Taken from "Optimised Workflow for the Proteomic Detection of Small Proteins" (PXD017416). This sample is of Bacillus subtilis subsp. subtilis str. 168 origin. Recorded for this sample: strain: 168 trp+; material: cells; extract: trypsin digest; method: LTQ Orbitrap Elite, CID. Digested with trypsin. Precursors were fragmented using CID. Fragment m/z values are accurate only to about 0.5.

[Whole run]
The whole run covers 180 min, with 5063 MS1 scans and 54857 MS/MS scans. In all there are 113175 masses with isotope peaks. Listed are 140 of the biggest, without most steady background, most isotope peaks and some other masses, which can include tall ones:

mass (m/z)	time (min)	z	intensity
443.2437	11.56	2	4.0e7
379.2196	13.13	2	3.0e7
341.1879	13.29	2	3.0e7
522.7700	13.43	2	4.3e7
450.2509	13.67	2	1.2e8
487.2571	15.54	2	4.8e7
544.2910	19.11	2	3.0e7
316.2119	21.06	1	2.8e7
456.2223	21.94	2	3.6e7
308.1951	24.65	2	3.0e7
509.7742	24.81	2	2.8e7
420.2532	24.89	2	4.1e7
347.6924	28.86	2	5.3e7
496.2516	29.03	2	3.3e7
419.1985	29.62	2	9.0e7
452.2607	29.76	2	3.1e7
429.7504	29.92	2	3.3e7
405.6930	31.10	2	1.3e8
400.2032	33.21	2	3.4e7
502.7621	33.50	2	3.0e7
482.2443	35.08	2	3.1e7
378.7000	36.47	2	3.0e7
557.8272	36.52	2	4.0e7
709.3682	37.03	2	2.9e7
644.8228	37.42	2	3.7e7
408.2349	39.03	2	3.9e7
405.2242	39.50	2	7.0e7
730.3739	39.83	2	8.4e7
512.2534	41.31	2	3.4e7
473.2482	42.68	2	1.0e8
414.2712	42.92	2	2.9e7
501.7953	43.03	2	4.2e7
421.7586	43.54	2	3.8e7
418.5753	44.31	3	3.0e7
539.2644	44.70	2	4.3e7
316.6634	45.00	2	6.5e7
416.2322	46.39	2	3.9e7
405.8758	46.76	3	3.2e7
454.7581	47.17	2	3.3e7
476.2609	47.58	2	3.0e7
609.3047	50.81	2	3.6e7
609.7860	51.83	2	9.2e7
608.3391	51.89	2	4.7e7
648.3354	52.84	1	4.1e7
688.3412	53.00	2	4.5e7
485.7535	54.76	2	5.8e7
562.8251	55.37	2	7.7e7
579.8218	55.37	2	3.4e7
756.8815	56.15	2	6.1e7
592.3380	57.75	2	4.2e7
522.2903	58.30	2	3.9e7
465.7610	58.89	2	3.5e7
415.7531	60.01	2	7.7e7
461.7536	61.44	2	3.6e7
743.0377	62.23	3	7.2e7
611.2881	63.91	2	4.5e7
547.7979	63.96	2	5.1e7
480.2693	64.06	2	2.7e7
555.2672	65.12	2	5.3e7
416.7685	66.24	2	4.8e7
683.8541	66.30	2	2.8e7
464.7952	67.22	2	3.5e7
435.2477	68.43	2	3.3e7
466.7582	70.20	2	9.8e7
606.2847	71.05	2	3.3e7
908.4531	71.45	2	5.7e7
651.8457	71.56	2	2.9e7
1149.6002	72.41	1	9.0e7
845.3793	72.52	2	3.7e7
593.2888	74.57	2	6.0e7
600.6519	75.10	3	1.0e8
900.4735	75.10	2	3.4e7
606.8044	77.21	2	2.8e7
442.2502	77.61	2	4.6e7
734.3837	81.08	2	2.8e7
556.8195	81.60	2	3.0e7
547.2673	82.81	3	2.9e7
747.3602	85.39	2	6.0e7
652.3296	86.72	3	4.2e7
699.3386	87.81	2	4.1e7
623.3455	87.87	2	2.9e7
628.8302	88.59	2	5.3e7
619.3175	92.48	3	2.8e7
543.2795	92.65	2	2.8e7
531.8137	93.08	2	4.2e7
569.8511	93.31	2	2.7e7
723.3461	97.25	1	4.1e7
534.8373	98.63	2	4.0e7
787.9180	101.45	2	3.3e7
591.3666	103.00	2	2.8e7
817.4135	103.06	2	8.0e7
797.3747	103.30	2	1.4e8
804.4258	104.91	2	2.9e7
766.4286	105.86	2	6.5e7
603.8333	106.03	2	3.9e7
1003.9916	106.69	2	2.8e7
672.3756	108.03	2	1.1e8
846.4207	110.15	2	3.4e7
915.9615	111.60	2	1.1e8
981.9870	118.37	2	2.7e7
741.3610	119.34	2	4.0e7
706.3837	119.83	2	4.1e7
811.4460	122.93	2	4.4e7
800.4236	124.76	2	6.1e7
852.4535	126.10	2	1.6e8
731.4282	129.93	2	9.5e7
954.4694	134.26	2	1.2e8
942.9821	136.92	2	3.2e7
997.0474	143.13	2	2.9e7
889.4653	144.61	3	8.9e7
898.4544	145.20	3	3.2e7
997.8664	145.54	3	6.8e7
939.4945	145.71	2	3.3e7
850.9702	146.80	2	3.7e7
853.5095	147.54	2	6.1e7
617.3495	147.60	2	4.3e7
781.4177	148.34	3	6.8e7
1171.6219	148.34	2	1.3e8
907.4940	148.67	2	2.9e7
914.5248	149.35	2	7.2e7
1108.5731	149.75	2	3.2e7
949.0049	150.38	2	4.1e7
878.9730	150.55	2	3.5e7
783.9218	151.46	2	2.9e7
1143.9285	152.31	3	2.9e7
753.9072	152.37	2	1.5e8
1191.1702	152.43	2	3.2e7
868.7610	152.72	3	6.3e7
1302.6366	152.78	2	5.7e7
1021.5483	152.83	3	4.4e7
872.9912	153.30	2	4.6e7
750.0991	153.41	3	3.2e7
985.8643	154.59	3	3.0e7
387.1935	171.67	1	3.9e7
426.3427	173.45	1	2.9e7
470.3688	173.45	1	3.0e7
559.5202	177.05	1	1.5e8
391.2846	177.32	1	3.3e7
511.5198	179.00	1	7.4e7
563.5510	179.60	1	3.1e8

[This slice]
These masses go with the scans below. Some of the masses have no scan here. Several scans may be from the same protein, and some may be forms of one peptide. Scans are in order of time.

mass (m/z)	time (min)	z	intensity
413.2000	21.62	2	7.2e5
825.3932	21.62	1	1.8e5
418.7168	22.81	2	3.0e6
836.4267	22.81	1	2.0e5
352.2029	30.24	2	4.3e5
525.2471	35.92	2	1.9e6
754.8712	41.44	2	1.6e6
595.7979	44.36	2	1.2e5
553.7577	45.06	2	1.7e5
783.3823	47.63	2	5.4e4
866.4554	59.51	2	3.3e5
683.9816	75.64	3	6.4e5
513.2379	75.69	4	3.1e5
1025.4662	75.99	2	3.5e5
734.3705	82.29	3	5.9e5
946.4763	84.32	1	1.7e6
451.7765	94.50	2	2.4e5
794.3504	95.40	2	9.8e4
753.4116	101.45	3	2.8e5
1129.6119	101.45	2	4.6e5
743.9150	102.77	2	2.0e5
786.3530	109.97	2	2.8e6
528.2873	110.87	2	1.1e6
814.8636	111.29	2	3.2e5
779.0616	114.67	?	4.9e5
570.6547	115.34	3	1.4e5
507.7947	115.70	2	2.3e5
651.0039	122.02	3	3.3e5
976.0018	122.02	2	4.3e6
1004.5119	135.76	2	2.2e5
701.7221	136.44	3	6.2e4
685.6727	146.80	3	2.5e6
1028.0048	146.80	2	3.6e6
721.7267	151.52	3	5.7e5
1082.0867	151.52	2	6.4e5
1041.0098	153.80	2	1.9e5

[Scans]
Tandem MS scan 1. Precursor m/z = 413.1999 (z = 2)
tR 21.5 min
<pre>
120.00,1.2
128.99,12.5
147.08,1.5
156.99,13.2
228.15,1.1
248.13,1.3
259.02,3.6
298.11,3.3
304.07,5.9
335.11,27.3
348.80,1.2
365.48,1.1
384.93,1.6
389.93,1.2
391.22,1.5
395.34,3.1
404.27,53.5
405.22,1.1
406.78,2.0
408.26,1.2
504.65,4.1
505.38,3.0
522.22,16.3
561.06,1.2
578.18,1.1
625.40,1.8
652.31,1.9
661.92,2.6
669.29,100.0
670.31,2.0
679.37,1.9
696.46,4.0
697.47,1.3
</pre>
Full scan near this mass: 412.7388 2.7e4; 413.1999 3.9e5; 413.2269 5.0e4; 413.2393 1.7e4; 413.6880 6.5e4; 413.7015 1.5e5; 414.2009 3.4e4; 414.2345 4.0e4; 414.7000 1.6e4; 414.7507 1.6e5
Fragment assignments: 147.08 [y1 +K]; 248.13 [y2 +T]; 522.22 [y4 +NC[Carbamidomethyl]]; 669.29 [y5 +F]; 335.11 [y5++]; 156.99 [b2 +GV]; 304.07 [b3 +F]; 578.18 [b5 +NC[Carbamidomethyl]]; 128.99 [a2 or y1-H2O]; 404.27 [prec-H2O++]; 670.31 [y5 iso1]
Suggested sequence: GVFNC[Carbamidomethyl]TK
ID confidence: 0.99

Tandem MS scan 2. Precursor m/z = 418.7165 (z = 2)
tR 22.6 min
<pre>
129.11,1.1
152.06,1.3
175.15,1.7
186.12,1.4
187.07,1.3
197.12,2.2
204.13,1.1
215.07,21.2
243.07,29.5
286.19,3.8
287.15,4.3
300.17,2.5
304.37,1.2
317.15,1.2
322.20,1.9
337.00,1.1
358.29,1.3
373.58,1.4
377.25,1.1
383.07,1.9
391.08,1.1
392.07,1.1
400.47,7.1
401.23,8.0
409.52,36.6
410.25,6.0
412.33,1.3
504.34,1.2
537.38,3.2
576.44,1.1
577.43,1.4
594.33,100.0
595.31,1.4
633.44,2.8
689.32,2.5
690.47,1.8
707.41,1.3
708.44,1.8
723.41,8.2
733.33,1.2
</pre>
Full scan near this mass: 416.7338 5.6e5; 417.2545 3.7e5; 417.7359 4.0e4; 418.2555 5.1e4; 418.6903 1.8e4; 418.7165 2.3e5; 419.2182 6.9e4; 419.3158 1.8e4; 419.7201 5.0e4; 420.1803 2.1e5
Fragment assignments: 537.38 [y4]; 594.33 [y5 +G]; 723.41 [y6 +E]; 243.07 [b2 +LE]; 300.17 [b3 +G]; 215.07 [a2]; 409.52 [prec-H2O++]; 595.31 [y5 iso1]
Suggested sequence: LEGQSFR
ID confidence: 0.99

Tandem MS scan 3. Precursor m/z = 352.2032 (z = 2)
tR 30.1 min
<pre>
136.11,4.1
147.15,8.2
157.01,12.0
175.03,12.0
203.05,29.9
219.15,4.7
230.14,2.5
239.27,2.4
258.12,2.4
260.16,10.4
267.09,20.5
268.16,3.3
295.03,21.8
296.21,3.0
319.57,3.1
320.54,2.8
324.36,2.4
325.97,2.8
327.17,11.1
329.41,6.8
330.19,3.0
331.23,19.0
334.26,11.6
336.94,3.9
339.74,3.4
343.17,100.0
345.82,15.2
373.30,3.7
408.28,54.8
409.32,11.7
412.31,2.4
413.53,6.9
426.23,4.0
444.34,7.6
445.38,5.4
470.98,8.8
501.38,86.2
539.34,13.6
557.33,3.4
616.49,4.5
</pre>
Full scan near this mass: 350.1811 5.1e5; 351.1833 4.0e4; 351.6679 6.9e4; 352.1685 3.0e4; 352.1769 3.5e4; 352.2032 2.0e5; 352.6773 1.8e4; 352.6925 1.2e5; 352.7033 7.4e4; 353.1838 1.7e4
Fragment assignments: 147.15 [y1 +K]; 331.23 [y3 +AL]; 501.38 [y5 +GL]; 616.49 [y6 +D]; 203.05 [b2 +SD]; 373.30 [b4 +GL]; 557.33 [b6 +AL]; 426.23 [b5-H2O]; 539.34 [b6-H2O]; 175.03 [a2]; 260.16 [b3 or y2]; 343.17 [prec-H2O++]
Suggested sequence: SDGLALK
ID confidence: 0.98

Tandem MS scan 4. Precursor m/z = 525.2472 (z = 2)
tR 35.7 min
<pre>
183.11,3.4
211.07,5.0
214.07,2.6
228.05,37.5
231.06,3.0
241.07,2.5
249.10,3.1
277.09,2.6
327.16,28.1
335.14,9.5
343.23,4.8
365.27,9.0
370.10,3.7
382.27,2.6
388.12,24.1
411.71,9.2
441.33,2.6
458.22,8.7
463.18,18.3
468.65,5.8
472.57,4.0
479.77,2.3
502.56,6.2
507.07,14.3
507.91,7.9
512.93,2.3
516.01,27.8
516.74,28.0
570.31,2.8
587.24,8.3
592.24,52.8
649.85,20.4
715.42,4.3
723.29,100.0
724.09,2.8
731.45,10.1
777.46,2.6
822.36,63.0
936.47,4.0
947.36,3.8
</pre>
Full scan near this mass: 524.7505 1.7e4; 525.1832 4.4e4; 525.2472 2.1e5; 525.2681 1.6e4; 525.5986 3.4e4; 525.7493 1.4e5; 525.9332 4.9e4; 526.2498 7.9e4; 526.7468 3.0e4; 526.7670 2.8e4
Fragment assignments: 335.14 [y2 +C[Carbamidomethyl]R]; 463.18 [y3 +Q]; 592.24 [y4 +E]; 723.29 [y5 +M]; 822.36 [y6 +V]; 411.71 [y6++]; 936.47 [y7 +N]; 468.65 [y7++]; 228.05 [b2 +LN]; 327.16 [b3 +V]; 458.22 [b4 +M]; 587.24 [b5 +E]; 715.42 [b6 +Q]; 211.07 [b2-NH3]; 441.33 [b4-NH3]; 570.31 [b5-NH3]; 516.01 [prec-H2O++]; 724.09 [y5 iso1]
Suggested sequence: LNVMEQC[Carbamidomethyl]R
ID confidence: 0.99

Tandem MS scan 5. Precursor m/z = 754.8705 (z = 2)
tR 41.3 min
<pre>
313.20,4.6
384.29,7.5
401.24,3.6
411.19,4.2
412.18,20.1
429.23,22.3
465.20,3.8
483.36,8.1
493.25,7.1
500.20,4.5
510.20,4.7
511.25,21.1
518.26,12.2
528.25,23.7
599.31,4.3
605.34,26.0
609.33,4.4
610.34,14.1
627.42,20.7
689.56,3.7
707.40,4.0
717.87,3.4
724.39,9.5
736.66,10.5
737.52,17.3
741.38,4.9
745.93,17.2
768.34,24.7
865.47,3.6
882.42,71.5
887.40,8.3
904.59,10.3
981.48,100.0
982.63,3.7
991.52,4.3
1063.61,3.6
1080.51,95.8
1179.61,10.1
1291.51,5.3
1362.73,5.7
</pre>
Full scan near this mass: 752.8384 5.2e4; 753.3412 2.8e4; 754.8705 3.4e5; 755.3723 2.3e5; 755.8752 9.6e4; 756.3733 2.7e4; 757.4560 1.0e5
Fragment assignments: 518.26 [y5]; 605.34 [y6 +S]; 768.34 [y7 +Y]; 882.42 [y8 +N]; 981.48 [y9 +V]; 1080.51 [y10 +V]; 1179.61 [y11 +V]; 429.23 [b5]; 528.25 [b6 +V]; 627.42 [b7 +V]; 741.38 [b8 +N]; 904.59 [b9 +Y]; 991.52 [b10 +S]; 1291.51 [b13 +GNE]; 1362.73 [b14 +A]; 865.47 [y8-NH3]; 1063.61 [y10-NH3]; 313.20 [b4-NH3]; 411.19 [b5-H2O]; 412.18 [b5-NH3]; 510.20 [b6-H2O]; 511.25 [b6-NH3]; 609.33 [b7-H2O]; 610.34 [b7-NH3]; 724.39 [b8-NH3]; 887.40 [b9-NH3]; 401.24 [a5]; 599.31 [a7]; 745.93 [prec-H2O++]; 982.63 [y9 iso1]
Suggested sequence: SGANVVVNYSGNEAK
ID confidence: 0.99

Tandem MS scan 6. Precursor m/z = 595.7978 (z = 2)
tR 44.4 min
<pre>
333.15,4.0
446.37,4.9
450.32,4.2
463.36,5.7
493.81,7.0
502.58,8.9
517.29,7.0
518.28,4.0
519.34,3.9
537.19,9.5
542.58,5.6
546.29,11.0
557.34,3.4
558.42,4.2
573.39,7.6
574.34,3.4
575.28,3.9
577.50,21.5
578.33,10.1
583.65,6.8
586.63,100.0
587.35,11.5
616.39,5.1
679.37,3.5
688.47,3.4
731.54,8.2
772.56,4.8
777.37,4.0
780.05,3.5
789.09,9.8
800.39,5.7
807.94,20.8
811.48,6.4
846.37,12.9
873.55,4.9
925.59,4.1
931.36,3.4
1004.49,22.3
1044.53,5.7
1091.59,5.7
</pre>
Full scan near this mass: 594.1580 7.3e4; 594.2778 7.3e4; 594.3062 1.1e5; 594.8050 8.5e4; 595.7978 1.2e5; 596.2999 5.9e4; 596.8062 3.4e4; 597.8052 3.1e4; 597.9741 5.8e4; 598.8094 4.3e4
Fragment assignments: 616.39 [y5]; 731.54 [y6 +D]; 846.37 [y7 +D]; 1004.49 [y9 +GT]; 502.58 [y9++]; 1091.59 [y10 +S]; 546.29 [y10++]; 575.28 [b6]; 931.36 [b9 +QDL]; 1044.53 [b10 +I]; 557.34 [b6-H2O]; 800.39 [b8-H2O]; 586.63 [prec-H2O++]
Suggested sequence: VSGTDDQDLIK
ID confidence: 0.99

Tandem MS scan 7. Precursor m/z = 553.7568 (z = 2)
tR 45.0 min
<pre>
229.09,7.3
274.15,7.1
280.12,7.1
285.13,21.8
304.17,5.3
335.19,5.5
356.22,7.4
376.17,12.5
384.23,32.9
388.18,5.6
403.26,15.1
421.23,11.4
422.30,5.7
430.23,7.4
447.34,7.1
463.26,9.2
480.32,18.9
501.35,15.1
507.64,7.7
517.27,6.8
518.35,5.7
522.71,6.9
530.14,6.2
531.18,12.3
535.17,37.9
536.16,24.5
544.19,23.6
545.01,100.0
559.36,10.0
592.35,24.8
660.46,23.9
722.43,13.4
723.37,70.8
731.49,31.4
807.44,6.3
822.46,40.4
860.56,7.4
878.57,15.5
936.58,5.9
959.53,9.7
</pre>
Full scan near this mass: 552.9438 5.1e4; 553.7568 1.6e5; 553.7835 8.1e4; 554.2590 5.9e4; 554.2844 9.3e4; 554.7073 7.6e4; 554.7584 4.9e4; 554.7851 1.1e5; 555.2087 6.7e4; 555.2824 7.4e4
Relative to scan 4, this peptide measures about 57.02 Da heavier. The peaks in common include scan 4's y2, y3, y4, y5, y6 and y7. Shifted by that mass: that scan's b2 to 285.13, b3 to 384.23.
Fragment assignments: 335.19 [y2 +C[Carbamidomethyl]R]; 463.26 [y3 +Q]; 592.35 [y4 +E]; 723.37 [y5 +M]; 822.46 [y6 +V]; 936.58 [y7 +N]; 285.13 [b2 +[Carbamidomethyl]-LN]; 384.23 [b3 +V]; 356.22 [a3]; 545.01 [prec-H2O++]
Suggested sequence: [Carbamidomethyl]-LNVMEQC[Carbamidomethyl]R
ID confidence: 0.80

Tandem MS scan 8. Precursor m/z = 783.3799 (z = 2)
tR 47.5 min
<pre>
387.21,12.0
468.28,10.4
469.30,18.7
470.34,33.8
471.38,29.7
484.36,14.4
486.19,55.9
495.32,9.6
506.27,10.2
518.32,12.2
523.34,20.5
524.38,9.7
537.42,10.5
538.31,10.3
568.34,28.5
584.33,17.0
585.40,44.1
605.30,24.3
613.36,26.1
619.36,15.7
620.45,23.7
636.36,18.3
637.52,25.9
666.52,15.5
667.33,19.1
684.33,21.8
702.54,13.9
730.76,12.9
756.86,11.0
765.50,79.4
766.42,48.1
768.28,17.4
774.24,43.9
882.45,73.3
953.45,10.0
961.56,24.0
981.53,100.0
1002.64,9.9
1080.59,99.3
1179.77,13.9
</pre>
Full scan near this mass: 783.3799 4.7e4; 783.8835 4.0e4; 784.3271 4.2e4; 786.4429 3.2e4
Fragment assignments: 518.32 [y5]; 605.30 [y6 +S]; 768.28 [y7 +Y]; 882.45 [y8 +N]; 981.53 [y9 +V]; 1080.59 [y10 +V]; 1179.77 [y11 +V]; 387.21 [b4]; 486.19 [b5 +V]; 585.40 [b6 +V]; 684.33 [b7 +V]; 961.56 [b9 +NY]; 468.28 [b5-H2O]; 469.30 [b5-NH3]; 568.34 [b6-NH3]; 667.33 [b7-NH3]; 774.24 [prec-H2O++]
Suggested sequence: [Carbamidomethyl]-SGANVVVNYSGNEAK
ID confidence: 0.50

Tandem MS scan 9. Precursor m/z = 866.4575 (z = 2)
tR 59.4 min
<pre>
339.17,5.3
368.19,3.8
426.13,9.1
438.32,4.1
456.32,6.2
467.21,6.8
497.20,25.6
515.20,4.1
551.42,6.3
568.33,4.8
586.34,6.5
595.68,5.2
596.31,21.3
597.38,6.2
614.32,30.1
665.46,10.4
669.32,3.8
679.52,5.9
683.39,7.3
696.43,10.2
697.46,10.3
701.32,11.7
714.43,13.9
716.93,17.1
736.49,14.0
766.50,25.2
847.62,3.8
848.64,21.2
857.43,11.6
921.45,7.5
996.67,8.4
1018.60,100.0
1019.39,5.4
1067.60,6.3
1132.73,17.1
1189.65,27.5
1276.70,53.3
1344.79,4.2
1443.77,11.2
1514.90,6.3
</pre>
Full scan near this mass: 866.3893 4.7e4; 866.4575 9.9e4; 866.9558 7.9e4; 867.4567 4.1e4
Fragment assignments: 551.42 [y5]; 665.46 [y6 +N]; 736.49 [y7 +A]; 921.45 [y9 +GQ]; 1018.60 [y10 +P]; 1132.73 [y11 +N]; 1189.65 [y12 +G]; 1276.70 [y13 +S]; 716.93 [y15++ +GV]; 766.50 [y16++ +V]; 456.32 [b5]; 714.43 [b8 +SGN]; 996.67 [b11 +PGQ]; 1067.60 [b12 +A]; 1344.79 [b14 +NY]; 1443.77 [b15 +V]; 847.62 [y8-NH3]; 679.52 [y14-H2O++]; 339.17 [b4-H2O]; 438.32 [b5-H2O]; 696.43 [b8-H2O]; 697.46 [b8-NH3]; 857.43 [prec-H2O++]
Suggested sequence: SIVGVSGNPGQANYVAAK
ID confidence: 0.99

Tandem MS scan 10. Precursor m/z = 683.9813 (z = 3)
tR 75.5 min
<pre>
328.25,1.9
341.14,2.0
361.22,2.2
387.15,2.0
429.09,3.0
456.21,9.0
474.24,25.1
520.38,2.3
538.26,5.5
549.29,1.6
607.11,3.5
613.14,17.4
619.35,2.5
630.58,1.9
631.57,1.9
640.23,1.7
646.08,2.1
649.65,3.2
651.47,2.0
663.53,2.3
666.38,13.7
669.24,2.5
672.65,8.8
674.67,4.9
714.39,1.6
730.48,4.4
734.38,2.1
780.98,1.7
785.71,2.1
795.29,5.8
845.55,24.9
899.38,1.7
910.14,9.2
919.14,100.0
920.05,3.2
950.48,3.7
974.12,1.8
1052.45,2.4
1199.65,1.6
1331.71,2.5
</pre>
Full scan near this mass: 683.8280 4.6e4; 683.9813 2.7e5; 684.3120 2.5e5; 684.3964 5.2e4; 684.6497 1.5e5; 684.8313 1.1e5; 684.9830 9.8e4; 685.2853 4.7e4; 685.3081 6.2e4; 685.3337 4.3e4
Fragment assignments: 619.35 [y4]; 734.38 [y5 +D]; 950.48 [y7 +TD]; 1331.71 [y10 +PHF]; 666.38 [y10++]; 730.48 [y11++ +K]; 795.29 [y12++ +E]; 845.55 [y13++ +T]; 919.14 [y14++ +F]; 613.14 [y14+++]; 646.08 [y15+++ +V]; 361.22 [b3 +NVF]; 910.14 [y14-H2O++]
Suggested sequence: NVFTEKPHFTDDEWER
ID confidence: 0.99

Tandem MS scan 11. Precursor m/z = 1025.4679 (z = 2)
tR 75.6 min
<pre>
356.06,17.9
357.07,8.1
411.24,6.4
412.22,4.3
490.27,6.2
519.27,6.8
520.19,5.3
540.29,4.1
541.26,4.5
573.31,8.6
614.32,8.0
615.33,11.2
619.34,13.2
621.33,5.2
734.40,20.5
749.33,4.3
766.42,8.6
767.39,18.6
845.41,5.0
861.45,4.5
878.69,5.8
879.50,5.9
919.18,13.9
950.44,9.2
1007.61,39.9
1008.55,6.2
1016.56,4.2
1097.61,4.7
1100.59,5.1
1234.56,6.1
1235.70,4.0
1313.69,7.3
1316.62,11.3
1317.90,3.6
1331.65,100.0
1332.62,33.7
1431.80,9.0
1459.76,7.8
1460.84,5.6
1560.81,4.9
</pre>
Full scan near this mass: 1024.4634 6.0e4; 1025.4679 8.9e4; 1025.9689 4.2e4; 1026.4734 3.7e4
Same neutral mass as scan 10, at another charge and at about the same time. The peaks in common include that scan's y4, y5, y7, y10, y13++ and y14++.
Fragment assignments: 490.27 [y3 +WER]; 619.34 [y4 +E]; 734.40 [y5 +D]; 950.44 [y7 +TD]; 1097.61 [y8 +F]; 1234.56 [y9 +H]; 1331.65 [y10 +P]; 1459.76 [y11 +K]; 845.41 [y13++ +TE]; 919.18 [y14++ +F]; 1100.59 [b9]; 1316.62 [b11 +TD]; 1431.80 [b12 +D]; 1560.81 [b13 +E]; 540.29 [y8-H2O++]; 1313.69 [y10-H2O]; 573.31 [b5-H2O]; 1016.56 [prec-H2O++]; 1235.70 [y9 iso1]; 1332.62 [y10 iso1]; 1460.84 [y11 iso1]
Suggested sequence: NVFTEKPHFTDDEWER
ID confidence: 0.99

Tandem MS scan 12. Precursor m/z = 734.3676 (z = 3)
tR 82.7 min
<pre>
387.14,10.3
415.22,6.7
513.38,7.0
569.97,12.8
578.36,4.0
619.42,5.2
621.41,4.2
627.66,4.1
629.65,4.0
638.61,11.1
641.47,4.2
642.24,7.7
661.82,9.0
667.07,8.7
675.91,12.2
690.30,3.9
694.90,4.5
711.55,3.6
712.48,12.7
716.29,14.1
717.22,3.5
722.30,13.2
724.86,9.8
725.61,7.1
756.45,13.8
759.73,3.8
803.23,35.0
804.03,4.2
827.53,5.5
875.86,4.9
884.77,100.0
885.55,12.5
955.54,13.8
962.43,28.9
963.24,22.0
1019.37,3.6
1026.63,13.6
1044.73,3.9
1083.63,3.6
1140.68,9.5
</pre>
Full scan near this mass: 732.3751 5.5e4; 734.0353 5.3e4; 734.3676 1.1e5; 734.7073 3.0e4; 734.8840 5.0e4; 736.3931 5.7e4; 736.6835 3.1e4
Fragment assignments: -
Suggested sequence: unidentified

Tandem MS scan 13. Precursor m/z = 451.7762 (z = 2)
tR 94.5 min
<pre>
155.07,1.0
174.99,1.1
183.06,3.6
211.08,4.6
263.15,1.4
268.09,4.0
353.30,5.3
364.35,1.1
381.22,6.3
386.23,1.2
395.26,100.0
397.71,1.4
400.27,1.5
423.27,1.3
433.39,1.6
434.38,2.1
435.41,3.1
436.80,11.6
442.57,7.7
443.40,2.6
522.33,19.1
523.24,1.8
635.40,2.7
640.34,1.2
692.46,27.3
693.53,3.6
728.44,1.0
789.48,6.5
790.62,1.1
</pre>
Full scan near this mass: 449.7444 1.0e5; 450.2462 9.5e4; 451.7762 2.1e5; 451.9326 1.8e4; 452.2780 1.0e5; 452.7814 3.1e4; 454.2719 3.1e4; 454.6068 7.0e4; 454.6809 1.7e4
Fragment assignments: 435.41 [y3 +FLR]; 522.33 [y4 +S]; 635.40 [y5 +I]; 692.46 [y6 +G]; 789.48 [y7 +P]; 395.26 [y7++]; 211.08 [b2 +LP]; 268.09 [b3 +G]; 381.22 [b4 +I]; 728.44 [b7 +SFL]; 183.06 [a2]; 353.30 [a4]; 523.24 [y4 iso1]; 693.53 [y6 iso1]; 790.62 [y7 iso1]
Suggested sequence: LPGISFLR
ID confidence: 0.99

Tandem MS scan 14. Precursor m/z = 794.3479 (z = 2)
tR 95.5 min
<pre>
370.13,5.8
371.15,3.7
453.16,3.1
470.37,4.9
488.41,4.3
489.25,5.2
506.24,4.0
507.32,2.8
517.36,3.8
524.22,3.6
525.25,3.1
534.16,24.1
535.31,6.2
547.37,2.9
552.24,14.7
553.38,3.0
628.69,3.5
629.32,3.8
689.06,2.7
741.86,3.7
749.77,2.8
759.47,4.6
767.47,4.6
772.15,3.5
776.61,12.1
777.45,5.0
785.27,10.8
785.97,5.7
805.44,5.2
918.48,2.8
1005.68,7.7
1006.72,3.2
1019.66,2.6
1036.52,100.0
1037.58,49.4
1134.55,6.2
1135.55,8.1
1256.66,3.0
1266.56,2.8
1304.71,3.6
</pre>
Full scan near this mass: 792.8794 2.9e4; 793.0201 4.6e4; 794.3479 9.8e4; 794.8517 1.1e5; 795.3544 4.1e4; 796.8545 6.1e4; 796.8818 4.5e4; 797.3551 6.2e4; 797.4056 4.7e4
Fragment assignments: 767.47 [y6]; 470.37 [y8++ +GD]; 1036.52 [y9 +P]; 1135.55 [y10 +V]; 453.16 [b4]; 552.24 [b5 +V]; 1266.56 [b12]; 534.16 [b5-H2O]; 524.22 [a5]; 785.27 [prec-H2O++]; 535.31 [b5-H2O iso1]; 553.38 [b5 iso1]; 1037.58 [y9 iso1]
Suggested sequence: GM[Oxidation]FTVPGDGC[Carbamidomethyl]IDFR
ID confidence: 0.90

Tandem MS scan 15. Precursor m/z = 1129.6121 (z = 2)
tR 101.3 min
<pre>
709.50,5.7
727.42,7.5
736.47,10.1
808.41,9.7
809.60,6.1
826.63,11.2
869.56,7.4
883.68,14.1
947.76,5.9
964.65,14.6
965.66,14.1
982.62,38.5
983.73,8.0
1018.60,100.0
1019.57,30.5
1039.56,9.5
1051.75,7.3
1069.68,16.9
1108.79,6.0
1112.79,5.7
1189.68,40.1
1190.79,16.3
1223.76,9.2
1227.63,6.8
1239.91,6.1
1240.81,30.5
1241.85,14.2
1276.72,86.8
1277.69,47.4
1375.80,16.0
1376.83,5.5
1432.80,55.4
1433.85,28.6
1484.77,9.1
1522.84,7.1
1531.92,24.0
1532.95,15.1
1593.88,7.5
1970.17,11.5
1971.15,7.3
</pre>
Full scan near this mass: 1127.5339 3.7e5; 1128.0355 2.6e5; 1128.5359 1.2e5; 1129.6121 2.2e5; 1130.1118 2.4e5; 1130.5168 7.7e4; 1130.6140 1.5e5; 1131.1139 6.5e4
Relative to scan 9, the neutral mass is about 526.31 Da heavier. The peaks in common include that scan's y7, y10, y12 and y13. Shifted by that mass: that scan's b5 to 982.62 (b10 here), b8 to 1240.81 (b13 here), b11 to 1522.84 (b16 here), b12 to 1593.88 (b17 here), b15 to 1970.17 (b20 here).
Fragment assignments: 736.47 [y7]; 1018.60 [y10 +PGQ]; 1189.68 [y12 +GN]; 1276.72 [y13 +S]; 1375.80 [y14 +V]; 1432.80 [y15 +G]; 1531.92 [y16 +V]; 727.42 [b7]; 826.63 [b8 +V]; 883.68 [b9 +G]; 982.62 [b10 +V]; 1069.68 [b11 +S]; 1240.81 [b13 +GN]; 1522.84 [b16 +PGQ]; 1593.88 [b17 +A]; 1970.17 [b20 +NYV]; 709.50 [b7-H2O]; 964.65 [b10-H2O]; 1051.75 [b11-H2O]; 1108.79 [b12-H2O]; 1223.76 [b13-NH3]; 983.73 [b10 iso1]; 1019.57 [y10 iso1]; 1190.79 [y12 iso1]; 1241.85 [b13 iso1]; 1277.69 [y13 iso1]; 1433.85 [y15 iso1]; 1532.95 [y16 iso1]; 1971.15 [b20 iso1]
Suggested sequence: IINVSSIVGVSGNPGQANYVAAK
ID confidence: 0.90

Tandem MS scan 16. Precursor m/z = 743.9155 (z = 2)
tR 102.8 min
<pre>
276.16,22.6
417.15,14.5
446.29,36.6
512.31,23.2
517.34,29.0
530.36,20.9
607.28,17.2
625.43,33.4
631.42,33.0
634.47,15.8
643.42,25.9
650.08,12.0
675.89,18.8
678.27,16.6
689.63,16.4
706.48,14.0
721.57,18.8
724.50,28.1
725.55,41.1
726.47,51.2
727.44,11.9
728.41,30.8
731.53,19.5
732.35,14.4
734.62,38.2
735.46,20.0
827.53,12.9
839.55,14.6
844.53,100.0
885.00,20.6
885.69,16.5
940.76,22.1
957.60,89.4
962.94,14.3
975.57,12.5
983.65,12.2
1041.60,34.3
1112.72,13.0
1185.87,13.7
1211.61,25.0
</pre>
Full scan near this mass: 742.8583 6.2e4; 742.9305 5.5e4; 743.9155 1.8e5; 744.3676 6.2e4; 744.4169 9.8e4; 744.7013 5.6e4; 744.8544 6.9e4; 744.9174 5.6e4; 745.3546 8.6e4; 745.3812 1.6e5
Fragment assignments: 276.16 [y2 +TR]; 446.29 [y4 +GI]; 517.34 [y5 +A]; 631.42 [y6 +N]; 844.53 [y8 +VN]; 957.60 [y9 +L]; 650.08 [y12++ +IDI]; 417.15 [b4]; 530.36 [b5 +I]; 643.42 [b6 +L]; 1041.60 [b10]; 1211.61 [b12 +GI]; 728.41 [y7-NH3]; 827.53 [y8-NH3]; 512.31 [b5-H2O]; 625.43 [b6-H2O]; 724.50 [b7-H2O]; 839.55 [b8-NH3]; 734.62 [prec-H2O++]
Suggested sequence: STIDILVNNAGITR
ID confidence: 0.99

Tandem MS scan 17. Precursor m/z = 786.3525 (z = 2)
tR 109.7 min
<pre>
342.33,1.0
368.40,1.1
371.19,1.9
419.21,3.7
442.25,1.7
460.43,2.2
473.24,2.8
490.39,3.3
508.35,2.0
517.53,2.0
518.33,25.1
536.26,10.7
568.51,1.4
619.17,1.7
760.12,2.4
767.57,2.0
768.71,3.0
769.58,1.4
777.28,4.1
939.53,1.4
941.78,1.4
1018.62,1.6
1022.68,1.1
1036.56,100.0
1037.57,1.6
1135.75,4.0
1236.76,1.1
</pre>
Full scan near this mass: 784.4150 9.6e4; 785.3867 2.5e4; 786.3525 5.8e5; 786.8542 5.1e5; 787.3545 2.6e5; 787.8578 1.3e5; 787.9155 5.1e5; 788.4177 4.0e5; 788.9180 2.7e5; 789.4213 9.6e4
Relative to scan 14, the neutral mass is about 15.99 Da lighter. The peaks in common include that scan's y6 and y9. Moved by the same mass: that scan's b5 to 536.26.
Fragment assignments: 767.57 [y6]; 1036.56 [y9 +PGD]; 536.26 [b5]; 518.33 [b5-H2O]; 1037.57 [y9 iso1]
Suggested sequence: GMFTVPGDGC[Carbamidomethyl]IDFR
ID confidence: 0.99

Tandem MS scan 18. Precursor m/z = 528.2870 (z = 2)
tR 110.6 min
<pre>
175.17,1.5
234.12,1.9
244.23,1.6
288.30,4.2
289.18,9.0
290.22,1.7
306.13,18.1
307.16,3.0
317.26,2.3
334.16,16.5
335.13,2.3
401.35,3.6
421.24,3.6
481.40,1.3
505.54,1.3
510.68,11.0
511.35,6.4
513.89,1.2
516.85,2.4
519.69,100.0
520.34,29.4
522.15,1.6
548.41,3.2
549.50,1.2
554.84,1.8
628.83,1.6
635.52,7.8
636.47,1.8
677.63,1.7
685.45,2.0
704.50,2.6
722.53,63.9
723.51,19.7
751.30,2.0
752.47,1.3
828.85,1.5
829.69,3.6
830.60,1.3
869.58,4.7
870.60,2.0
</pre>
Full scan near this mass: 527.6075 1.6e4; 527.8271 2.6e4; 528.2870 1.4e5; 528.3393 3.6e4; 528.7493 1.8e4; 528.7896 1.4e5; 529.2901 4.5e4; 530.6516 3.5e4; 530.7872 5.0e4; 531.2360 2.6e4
Fragment assignments: 175.17 [y1 +R]; 288.30 [y2 +L]; 401.35 [y3 +I]; 548.41 [y4 +F]; 635.52 [y5 +S]; 722.53 [y6 +S]; 869.58 [y7 +F]; 334.16 [b2 +WF]; 421.24 [b3 +S]; 704.50 [y6-H2O]; 306.13 [a2]; 519.69 [prec-H2O++]; 549.50 [y4 iso1]; 636.47 [y5 iso1]; 723.51 [y6 iso1]; 870.60 [y7 iso1]
Suggested sequence: WFSSFILR
ID confidence: 0.99

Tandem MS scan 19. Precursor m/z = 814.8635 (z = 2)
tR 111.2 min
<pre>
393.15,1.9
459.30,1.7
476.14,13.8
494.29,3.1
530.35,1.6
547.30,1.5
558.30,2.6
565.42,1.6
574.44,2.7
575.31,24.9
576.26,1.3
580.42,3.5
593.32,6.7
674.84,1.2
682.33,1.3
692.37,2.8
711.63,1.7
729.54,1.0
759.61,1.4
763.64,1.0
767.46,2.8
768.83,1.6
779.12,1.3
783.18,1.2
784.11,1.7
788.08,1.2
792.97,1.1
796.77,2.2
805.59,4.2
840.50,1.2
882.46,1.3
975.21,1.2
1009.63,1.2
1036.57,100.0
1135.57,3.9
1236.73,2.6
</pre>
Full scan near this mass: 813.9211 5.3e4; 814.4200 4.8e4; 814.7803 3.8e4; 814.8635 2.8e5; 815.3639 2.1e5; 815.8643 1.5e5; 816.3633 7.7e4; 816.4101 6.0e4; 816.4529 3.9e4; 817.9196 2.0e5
Fragment assignments: 767.46 [y6]; 1036.57 [y9 +PGD]; 1135.57 [y10 +V]; 1236.73 [y11 +T]; 494.29 [b4]; 593.32 [b5 +V]; 476.14 [b4-H2O]; 575.31 [b5-H2O]; 576.26 [b5-H2O iso1]
Suggested sequence: [Carbamidomethyl]-GMFTVPGDGC[Carbamidomethyl]IDFR
ID confidence: 0.35

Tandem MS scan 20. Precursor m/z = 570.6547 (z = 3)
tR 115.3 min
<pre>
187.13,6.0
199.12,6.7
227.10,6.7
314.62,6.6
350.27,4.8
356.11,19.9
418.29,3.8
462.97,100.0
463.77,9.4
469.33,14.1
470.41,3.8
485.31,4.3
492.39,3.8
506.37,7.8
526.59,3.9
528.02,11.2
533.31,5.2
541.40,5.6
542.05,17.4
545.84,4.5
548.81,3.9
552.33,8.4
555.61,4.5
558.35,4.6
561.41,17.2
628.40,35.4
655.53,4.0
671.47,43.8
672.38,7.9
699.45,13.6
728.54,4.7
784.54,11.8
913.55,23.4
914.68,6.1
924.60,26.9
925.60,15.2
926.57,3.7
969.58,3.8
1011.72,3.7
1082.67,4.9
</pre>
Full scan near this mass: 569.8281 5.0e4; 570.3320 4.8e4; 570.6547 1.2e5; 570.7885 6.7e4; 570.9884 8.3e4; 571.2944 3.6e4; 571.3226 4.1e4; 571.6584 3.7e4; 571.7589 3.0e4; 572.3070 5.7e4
Fragment assignments: 418.29 [y3 +GWR]; 628.40 [y5 +PI]; 699.45 [y6 +A]; 350.27 [y6++]; 655.53 [b6]; 1011.72 [b9 +WGI]; 506.37 [b9++]; 1082.67 [b10 +A]; 542.05 [b10++]
Suggested sequence: GKNEILWGIAPIGWR
ID confidence: 0.90

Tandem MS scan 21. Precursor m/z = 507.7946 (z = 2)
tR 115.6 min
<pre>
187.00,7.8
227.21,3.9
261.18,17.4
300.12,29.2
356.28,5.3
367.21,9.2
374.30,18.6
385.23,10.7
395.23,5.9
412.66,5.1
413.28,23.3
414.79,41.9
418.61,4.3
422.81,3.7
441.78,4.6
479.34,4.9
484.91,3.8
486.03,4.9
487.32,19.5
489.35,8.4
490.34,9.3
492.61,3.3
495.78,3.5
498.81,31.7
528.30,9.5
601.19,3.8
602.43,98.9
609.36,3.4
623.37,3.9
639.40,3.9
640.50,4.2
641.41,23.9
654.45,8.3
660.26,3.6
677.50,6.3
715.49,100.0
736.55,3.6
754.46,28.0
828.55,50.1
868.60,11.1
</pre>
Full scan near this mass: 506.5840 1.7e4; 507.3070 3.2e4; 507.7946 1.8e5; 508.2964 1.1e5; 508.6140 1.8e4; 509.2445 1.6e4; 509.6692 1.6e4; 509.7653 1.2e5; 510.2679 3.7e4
Fragment assignments: 261.18 [y2 +NK]; 374.30 [y3 +L]; 487.32 [y4 +I]; 602.43 [y5 +D]; 715.49 [y6 +L]; 828.55 [y7 +I]; 414.79 [y7++]; 187.00 [b2 +AD]; 300.12 [b3 +I]; 413.28 [b4 +L]; 528.30 [b5 +D]; 641.41 [b6 +I]; 754.46 [b7 +L]; 868.60 [b8 +N]; 356.28 [y3-H2O]; 395.23 [b4-H2O]; 623.37 [b6-H2O]; 736.55 [b7-H2O]; 385.23 [a4]; 498.81 [prec-H2O++]
Suggested sequence: ADILDILNK
ID confidence: 0.99

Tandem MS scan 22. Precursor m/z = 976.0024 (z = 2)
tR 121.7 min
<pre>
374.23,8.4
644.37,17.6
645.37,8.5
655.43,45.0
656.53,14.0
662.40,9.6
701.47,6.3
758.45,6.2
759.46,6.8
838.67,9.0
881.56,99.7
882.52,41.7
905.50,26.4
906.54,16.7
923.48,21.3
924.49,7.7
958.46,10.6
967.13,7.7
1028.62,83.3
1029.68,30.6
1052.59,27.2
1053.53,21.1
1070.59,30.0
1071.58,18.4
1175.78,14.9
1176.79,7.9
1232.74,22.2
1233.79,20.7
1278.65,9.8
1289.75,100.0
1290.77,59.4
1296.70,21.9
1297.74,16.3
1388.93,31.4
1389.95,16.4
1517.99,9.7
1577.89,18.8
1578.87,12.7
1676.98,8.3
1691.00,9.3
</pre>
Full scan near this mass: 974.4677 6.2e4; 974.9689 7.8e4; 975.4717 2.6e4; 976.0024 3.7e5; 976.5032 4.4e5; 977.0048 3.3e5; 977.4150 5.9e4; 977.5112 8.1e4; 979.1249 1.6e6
Fragment assignments: 374.23 [y3 +LNK]; 655.43 [y6 +PAI]; 881.56 [y8 +PE]; 1028.62 [y9 +F]; 1175.78 [y10 +F]; 1232.74 [y11 +G]; 1289.75 [y12 +G]; 1388.93 [y13 +V]; 1517.99 [y14 +E]; 838.67 [y16++ +GT]; 662.40 [b6]; 923.48 [b9 +GGF]; 1070.59 [b10 +F]; 1296.70 [b12 +PE]; 1577.89 [b15 +PAI]; 1691.00 [b16 +L]; 644.37 [b6-H2O]; 701.47 [b7-H2O]; 758.45 [b8-H2O]; 905.50 [b9-H2O]; 1052.59 [b10-H2O]; 1278.65 [b12-H2O]; 967.13 [prec-H2O++]; 656.53 [y6 iso1]; 882.52 [y8 iso1]; 906.54 [b9-H2O iso1]; 924.49 [b9 iso1]; 1029.68 [y9 iso1]; 1071.58 [b10 iso1]; 1176.79 [y10 iso1]; 1233.79 [y11 iso1]; 1290.77 [y12 iso1]; 1297.74 [b12 iso1]; 1389.95 [y13 iso1]; 1578.87 [b15 iso1]
Suggested sequence: FQGTEVGGFFPEPAILNK
ID confidence: 0.99

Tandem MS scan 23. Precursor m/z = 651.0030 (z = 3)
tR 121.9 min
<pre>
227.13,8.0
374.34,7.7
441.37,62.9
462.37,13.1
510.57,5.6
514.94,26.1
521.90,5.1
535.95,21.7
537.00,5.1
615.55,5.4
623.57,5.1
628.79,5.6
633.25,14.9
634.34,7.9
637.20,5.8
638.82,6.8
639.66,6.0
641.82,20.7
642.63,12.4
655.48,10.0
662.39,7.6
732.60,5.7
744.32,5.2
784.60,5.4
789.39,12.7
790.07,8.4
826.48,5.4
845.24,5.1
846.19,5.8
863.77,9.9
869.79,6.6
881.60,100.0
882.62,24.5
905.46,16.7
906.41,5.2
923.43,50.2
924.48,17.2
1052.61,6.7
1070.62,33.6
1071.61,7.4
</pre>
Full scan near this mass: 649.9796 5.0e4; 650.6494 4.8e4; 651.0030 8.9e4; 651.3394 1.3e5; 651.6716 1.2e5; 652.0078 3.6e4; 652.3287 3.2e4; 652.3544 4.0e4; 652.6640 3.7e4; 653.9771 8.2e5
Same neutral mass as scan 22, in a different charge state and at about the same time. Shared peaks include that scan's b6, b9, b10, y3, y6 and y8.
Fragment assignments: 374.34 [y3 +LNK]; 655.48 [y6 +PAI]; 784.60 [y7 +E]; 881.60 [y8 +P]; 441.37 [y8++]; 514.94 [y9++ +F]; 662.39 [b6]; 923.43 [b9 +GGF]; 462.37 [b9++]; 1070.62 [b10 +F]; 535.95 [b10++]; 789.39 [b15++]; 846.19 [b16++ +L]; 905.46 [b9-H2O]; 1052.61 [b10-H2O]; 882.62 [y8 iso1]; 906.41 [b9-H2O iso1]; 924.48 [b9 iso1]; 1071.61 [b10 iso1]
Suggested sequence: FQGTEVGGFFPEPAILNK
ID confidence: 0.90

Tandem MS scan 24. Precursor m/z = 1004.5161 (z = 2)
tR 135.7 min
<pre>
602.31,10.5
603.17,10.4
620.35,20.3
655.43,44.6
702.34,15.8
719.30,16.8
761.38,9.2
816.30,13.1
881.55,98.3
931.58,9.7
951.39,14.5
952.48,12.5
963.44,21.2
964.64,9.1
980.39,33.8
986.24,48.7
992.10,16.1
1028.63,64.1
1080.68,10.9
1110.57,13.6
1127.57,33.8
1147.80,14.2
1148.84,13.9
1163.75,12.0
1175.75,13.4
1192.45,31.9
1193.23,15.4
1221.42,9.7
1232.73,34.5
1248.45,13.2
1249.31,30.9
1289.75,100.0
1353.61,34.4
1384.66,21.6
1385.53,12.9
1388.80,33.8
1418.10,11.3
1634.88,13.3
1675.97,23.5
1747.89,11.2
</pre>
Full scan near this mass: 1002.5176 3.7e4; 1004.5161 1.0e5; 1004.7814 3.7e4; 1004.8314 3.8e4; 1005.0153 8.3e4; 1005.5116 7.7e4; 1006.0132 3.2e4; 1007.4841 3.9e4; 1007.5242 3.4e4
Compared with scan 22, the neutral mass is about 57.03 Da heavier. Recurring here: that scan's y6, y8, y9, y10, y11, y12 and y13. Shifted by that mass: that scan's b6 to 719.30, b9 to 980.39, b10 to 1127.57, b12 to 1353.61, b15 to 1634.88.
Fragment assignments: 655.43 [y6]; 881.55 [y8 +PE]; 1028.63 [y9 +F]; 1175.75 [y10 +F]; 1232.73 [y11 +G]; 1289.75 [y12 +G]; 1388.80 [y13 +V]; 1675.97 [y16 +GTE]; 620.35 [b5]; 719.30 [b6 +V]; 980.39 [b9 +GGF]; 1127.57 [b10 +F]; 1353.61 [b12 +PE]; 1634.88 [b15 +PAI]; 1747.89 [b16 +L]; 602.31 [b5-H2O]; 702.34 [b6-NH3]; 816.30 [b8-NH3]; 963.44 [b9-NH3]; 1110.57 [b10-NH3]; 964.64 [b9-NH3 iso1]
Suggested sequence: [Carbamidomethyl]-FQGTEVGGFFPEPAILNK
ID confidence: 0.50
Other possibilities: FQGTE[Carbamidomethyl]VGGFFPEPAILNK 0.05

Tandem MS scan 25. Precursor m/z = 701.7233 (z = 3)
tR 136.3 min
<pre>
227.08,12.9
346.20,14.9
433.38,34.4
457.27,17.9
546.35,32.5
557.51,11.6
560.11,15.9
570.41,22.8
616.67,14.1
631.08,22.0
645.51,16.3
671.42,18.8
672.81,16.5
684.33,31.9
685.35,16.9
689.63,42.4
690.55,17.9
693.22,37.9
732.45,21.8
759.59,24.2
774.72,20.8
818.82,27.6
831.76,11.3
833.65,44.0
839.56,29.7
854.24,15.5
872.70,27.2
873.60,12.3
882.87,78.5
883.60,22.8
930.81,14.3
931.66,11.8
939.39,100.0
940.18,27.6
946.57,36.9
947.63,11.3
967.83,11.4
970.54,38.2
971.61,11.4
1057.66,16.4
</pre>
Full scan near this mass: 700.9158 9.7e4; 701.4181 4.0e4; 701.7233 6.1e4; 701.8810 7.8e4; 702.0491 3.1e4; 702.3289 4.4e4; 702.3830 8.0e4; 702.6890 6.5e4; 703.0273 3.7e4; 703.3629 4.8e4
Fragment assignments: 557.51 [y5]; 759.59 [y7 +SD]; 872.70 [y8 +L]; 818.82 [y15++]; 546.35 [y15+++]; 854.24 [y16++ +A]; 882.87 [y17++ +G]; 939.39 [y18++ +I]; 227.08 [b2 +PE]; 560.11 [b11++]; 616.67 [b12++ +L]; 672.81 [b13++ or y6]; 873.60 [y8 iso1]
Suggested sequence: PEIGAGNTLQHLLSDIVVAR
ID confidence: 0.99

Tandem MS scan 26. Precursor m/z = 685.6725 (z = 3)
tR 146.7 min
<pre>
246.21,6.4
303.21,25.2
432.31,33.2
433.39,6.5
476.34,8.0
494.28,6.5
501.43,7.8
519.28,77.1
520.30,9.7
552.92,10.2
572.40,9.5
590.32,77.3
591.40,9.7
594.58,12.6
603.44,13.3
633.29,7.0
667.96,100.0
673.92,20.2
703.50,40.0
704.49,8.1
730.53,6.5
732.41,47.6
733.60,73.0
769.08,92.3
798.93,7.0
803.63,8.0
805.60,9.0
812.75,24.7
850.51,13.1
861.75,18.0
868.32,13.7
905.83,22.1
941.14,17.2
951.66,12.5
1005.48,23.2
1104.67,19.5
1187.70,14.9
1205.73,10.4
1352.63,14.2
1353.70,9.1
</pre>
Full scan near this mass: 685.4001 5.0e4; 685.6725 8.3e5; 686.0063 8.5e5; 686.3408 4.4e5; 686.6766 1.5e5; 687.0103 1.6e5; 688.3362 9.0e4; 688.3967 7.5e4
Fragment assignments: 246.21 [y2 +AR]; 303.21 [y3 +G]; 432.31 [y4 +E]; 519.28 [y5 +S]; 590.32 [y6 +A]; 703.50 [y7 +L]; 850.51 [y8 +F]; 951.66 [y9 +T]; 476.34 [y9++]; 861.75 [y17++]; 633.29 [b6]; 732.41 [b7 +V]; 1005.48 [b10 +SSV]; 1104.67 [b11 +V]; 552.92 [b11++]; 1205.73 [b12 +T]; 603.44 [b12++]; 1352.63 [b13 +F]; 733.60 [b14++ +L]; 769.08 [b15++ +A]; 905.83 [b18++ +SEG]; 941.14 [b19++ +A]; 501.43 [y5-H2O]; 572.40 [y6-H2O]; 494.28 [b10-H2O++]; 1187.70 [b12-H2O]; 594.58 [b12-H2O++]; 667.96 [b13-H2O++]; 803.63 [b16-H2O++]; 812.75 [b16++ or y16++]; 433.39 [y4 iso1]; 520.30 [y5 iso1]; 591.40 [y6 iso1]; 704.49 [y7 iso1]; 1353.70 [b13 iso1]
Suggested sequence: FGEPSDVSSVVTFLASEGAR
ID confidence: 0.99

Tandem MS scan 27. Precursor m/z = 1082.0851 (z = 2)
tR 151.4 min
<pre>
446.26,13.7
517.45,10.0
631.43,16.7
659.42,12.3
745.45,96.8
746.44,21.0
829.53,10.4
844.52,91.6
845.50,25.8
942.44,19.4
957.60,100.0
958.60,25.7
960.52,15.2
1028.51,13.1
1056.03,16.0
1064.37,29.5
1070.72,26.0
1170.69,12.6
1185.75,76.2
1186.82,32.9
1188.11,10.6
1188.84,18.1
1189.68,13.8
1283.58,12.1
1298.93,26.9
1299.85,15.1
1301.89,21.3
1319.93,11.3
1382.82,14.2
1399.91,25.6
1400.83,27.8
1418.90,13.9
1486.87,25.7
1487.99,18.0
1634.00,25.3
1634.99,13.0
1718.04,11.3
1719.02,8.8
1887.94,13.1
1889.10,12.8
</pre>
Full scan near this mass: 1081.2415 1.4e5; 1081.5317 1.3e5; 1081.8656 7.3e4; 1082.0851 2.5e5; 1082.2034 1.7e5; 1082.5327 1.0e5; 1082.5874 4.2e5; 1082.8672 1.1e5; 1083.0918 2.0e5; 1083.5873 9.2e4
Relative to scan 16, this peptide measures about 676.34 Da heavier. The peaks in common include scan 16's y4, y5, y6, y8 and y9. Moved by the same mass: that scan's b6 to 1319.93 (b12 here), b10 to 1718.04 (b16 here), b12 to 1887.94 (b18 here).
Fragment assignments: 446.26 [y4]; 517.45 [y5 +A]; 631.43 [y6 +N]; 745.45 [y7 +N]; 844.52 [y8 +V]; 957.60 [y9 +L]; 1070.72 [y10 +I]; 1185.75 [y11 +D]; 1298.93 [y12 +I]; 1399.91 [y13 +T]; 1486.87 [y14 +S]; 1634.00 [y15 +F]; 1319.93 [b12]; 1418.90 [b13 +V]; 1718.04 [b16 +NNA]; 1887.94 [b18 +GI]; 1382.82 [y13-NH3]; 659.42 [b6-H2O]; 960.52 [b9-H2O]; 1400.83 [b13-H2O]; 845.50 [y8 iso1]; 958.60 [y9 iso1]; 1186.82 [y11 iso1]; 1299.85 [y12 iso1]; 1487.99 [y14 iso1]; 1634.99 [y15 iso1]; 1719.02 [b16 iso1]; 1889.10 [b18 iso1]
Suggested sequence: ETLSVFSTIDILVNNAGITR
ID confidence: 0.99

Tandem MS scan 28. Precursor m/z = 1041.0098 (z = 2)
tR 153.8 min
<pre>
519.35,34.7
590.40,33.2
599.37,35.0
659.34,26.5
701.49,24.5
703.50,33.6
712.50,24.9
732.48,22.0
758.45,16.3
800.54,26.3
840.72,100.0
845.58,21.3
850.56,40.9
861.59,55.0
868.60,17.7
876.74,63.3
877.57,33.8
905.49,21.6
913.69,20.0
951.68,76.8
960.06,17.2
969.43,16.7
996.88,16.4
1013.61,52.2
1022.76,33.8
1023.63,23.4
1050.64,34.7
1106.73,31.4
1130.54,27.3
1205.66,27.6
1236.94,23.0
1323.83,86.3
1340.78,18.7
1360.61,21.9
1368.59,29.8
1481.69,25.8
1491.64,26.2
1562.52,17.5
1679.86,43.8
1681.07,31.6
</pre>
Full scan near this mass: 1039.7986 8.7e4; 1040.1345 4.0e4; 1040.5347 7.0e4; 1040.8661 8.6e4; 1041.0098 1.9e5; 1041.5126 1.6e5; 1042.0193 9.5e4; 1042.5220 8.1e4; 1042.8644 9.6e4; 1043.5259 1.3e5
Against scan 26, the neutral mass is about 26.01 Da heavier. Shared peaks include scan 26's y5, y6, y7, y8, y9 and y17++. Moved by the same mass: that scan's b6 to 659.34, b7 to 758.45, b11 to 1130.54.
Fragment assignments: 519.35 [y5]; 590.40 [y6 +A]; 703.50 [y7 +L]; 850.56 [y8 +F]; 951.68 [y9 +T]; 1050.64 [y10 +V]; 1236.94 [y12 +SV]; 1323.83 [y13 +S]; 861.59 [y17++]; 659.34 [b6]; 758.45 [b7 +V]; 845.58 [b8 +S]; 1130.54 [b11 +SVV]; 1013.61 [b10-H2O]
Suggested sequence: [Delta:H(2)C(2)]-FGEPSDVSSVVTFLASEGAR
ID confidence: 0.85

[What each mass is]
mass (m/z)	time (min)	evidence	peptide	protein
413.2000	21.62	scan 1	GVFNC[Carbamidomethyl]TK	fabG
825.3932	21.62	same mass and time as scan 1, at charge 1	GVFNC[Carbamidomethyl]TK	fabG
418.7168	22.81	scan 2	LEGQSFR	iolE
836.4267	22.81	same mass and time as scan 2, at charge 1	LEGQSFR	iolE
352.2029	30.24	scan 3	SDGLALK	yhaH
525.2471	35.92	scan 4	LNVMEQC[Carbamidomethyl]R	iolE
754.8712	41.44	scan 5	SGANVVVNYSGNEAK	fabG
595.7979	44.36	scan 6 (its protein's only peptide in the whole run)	VSGTDDQDLIK	ybdO (rests on one peptide)
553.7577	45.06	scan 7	[Carbamidomethyl]-LNVMEQC[Carbamidomethyl]R (uncertain)	iolE, if the peptide is right
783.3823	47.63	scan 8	[Carbamidomethyl]-SGANVVVNYSGNEAK (only a guess)	fabG, if the peptide is right
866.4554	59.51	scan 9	SIVGVSGNPGQANYVAAK	fabG
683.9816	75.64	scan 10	NVFTEKPHFTDDEWER	iolE
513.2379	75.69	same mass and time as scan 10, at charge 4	NVFTEKPHFTDDEWER	iolE
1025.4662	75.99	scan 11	NVFTEKPHFTDDEWER	iolE
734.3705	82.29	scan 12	unknown	-
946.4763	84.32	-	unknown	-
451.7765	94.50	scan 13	LPGISFLR	pbpB
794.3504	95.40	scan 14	GM[Oxidation]FTVPGDGC[Carbamidomethyl]IDFR	iolE
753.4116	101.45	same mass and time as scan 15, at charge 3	IINVSSIVGVSGNPGQANYVAAK	fabG
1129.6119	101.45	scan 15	IINVSSIVGVSGNPGQANYVAAK	fabG
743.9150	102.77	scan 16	STIDILVNNAGITR	fabG
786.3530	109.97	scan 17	GMFTVPGDGC[Carbamidomethyl]IDFR	iolE
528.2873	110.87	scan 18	WFSSFILR	iolE
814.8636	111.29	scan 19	[Carbamidomethyl]-GMFTVPGDGC[Carbamidomethyl]IDFR (only a guess)	iolE, if the peptide is right
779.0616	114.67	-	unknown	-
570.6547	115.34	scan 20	GKNEILWGIAPIGWR	iolE
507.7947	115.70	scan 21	ADILDILNK	pbpB
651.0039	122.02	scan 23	FQGTEVGGFFPEPAILNK	iolE
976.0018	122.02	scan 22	FQGTEVGGFFPEPAILNK	iolE
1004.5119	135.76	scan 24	[Carbamidomethyl]-FQGTEVGGFFPEPAILNK (uncertain)	iolE, if the peptide is right
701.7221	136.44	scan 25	PEIGAGNTLQHLLSDIVVAR	iolE
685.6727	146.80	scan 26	FGEPSDVSSVVTFLASEGAR	fabG
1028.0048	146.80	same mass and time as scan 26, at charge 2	FGEPSDVSSVVTFLASEGAR	fabG
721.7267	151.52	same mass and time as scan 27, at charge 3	ETLSVFSTIDILVNNAGITR	fabG
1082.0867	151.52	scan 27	ETLSVFSTIDILVNNAGITR	fabG
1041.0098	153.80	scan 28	[Delta:H(2)C(2)]-FGEPSDVSSVVTFLASEGAR	fabG

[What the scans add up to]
- Scans 1, 5, 9, 15, 16, 26, 27 and 28: 7 peptides of 3-oxoacyl-[acyl-carrier-protein] reductase FabG (fabG, P51831). These scans cover residues 27-41, 75-94, 116-122, 136-158 and 212-231 of its 246 residues. Scan 8 may belong here too.
- Scans 2, 4, 10, 11, 14, 17, 18, 20, 22, 23 and 25: 8 peptides of Inosose dehydratase (iolE, P42416). These scans cover residues 2-16, 21-58, 71-78, 118-133, 217-231 and 237-250 of its 297 residues. Scans 7, 19 and 24 may belong here too.
- Scans 13 and 21: 2 peptides of Penicillin-binding protein 2B (pbpB, Q07868). These scans cover residues 119-127 and 154-161 of its 713 residues.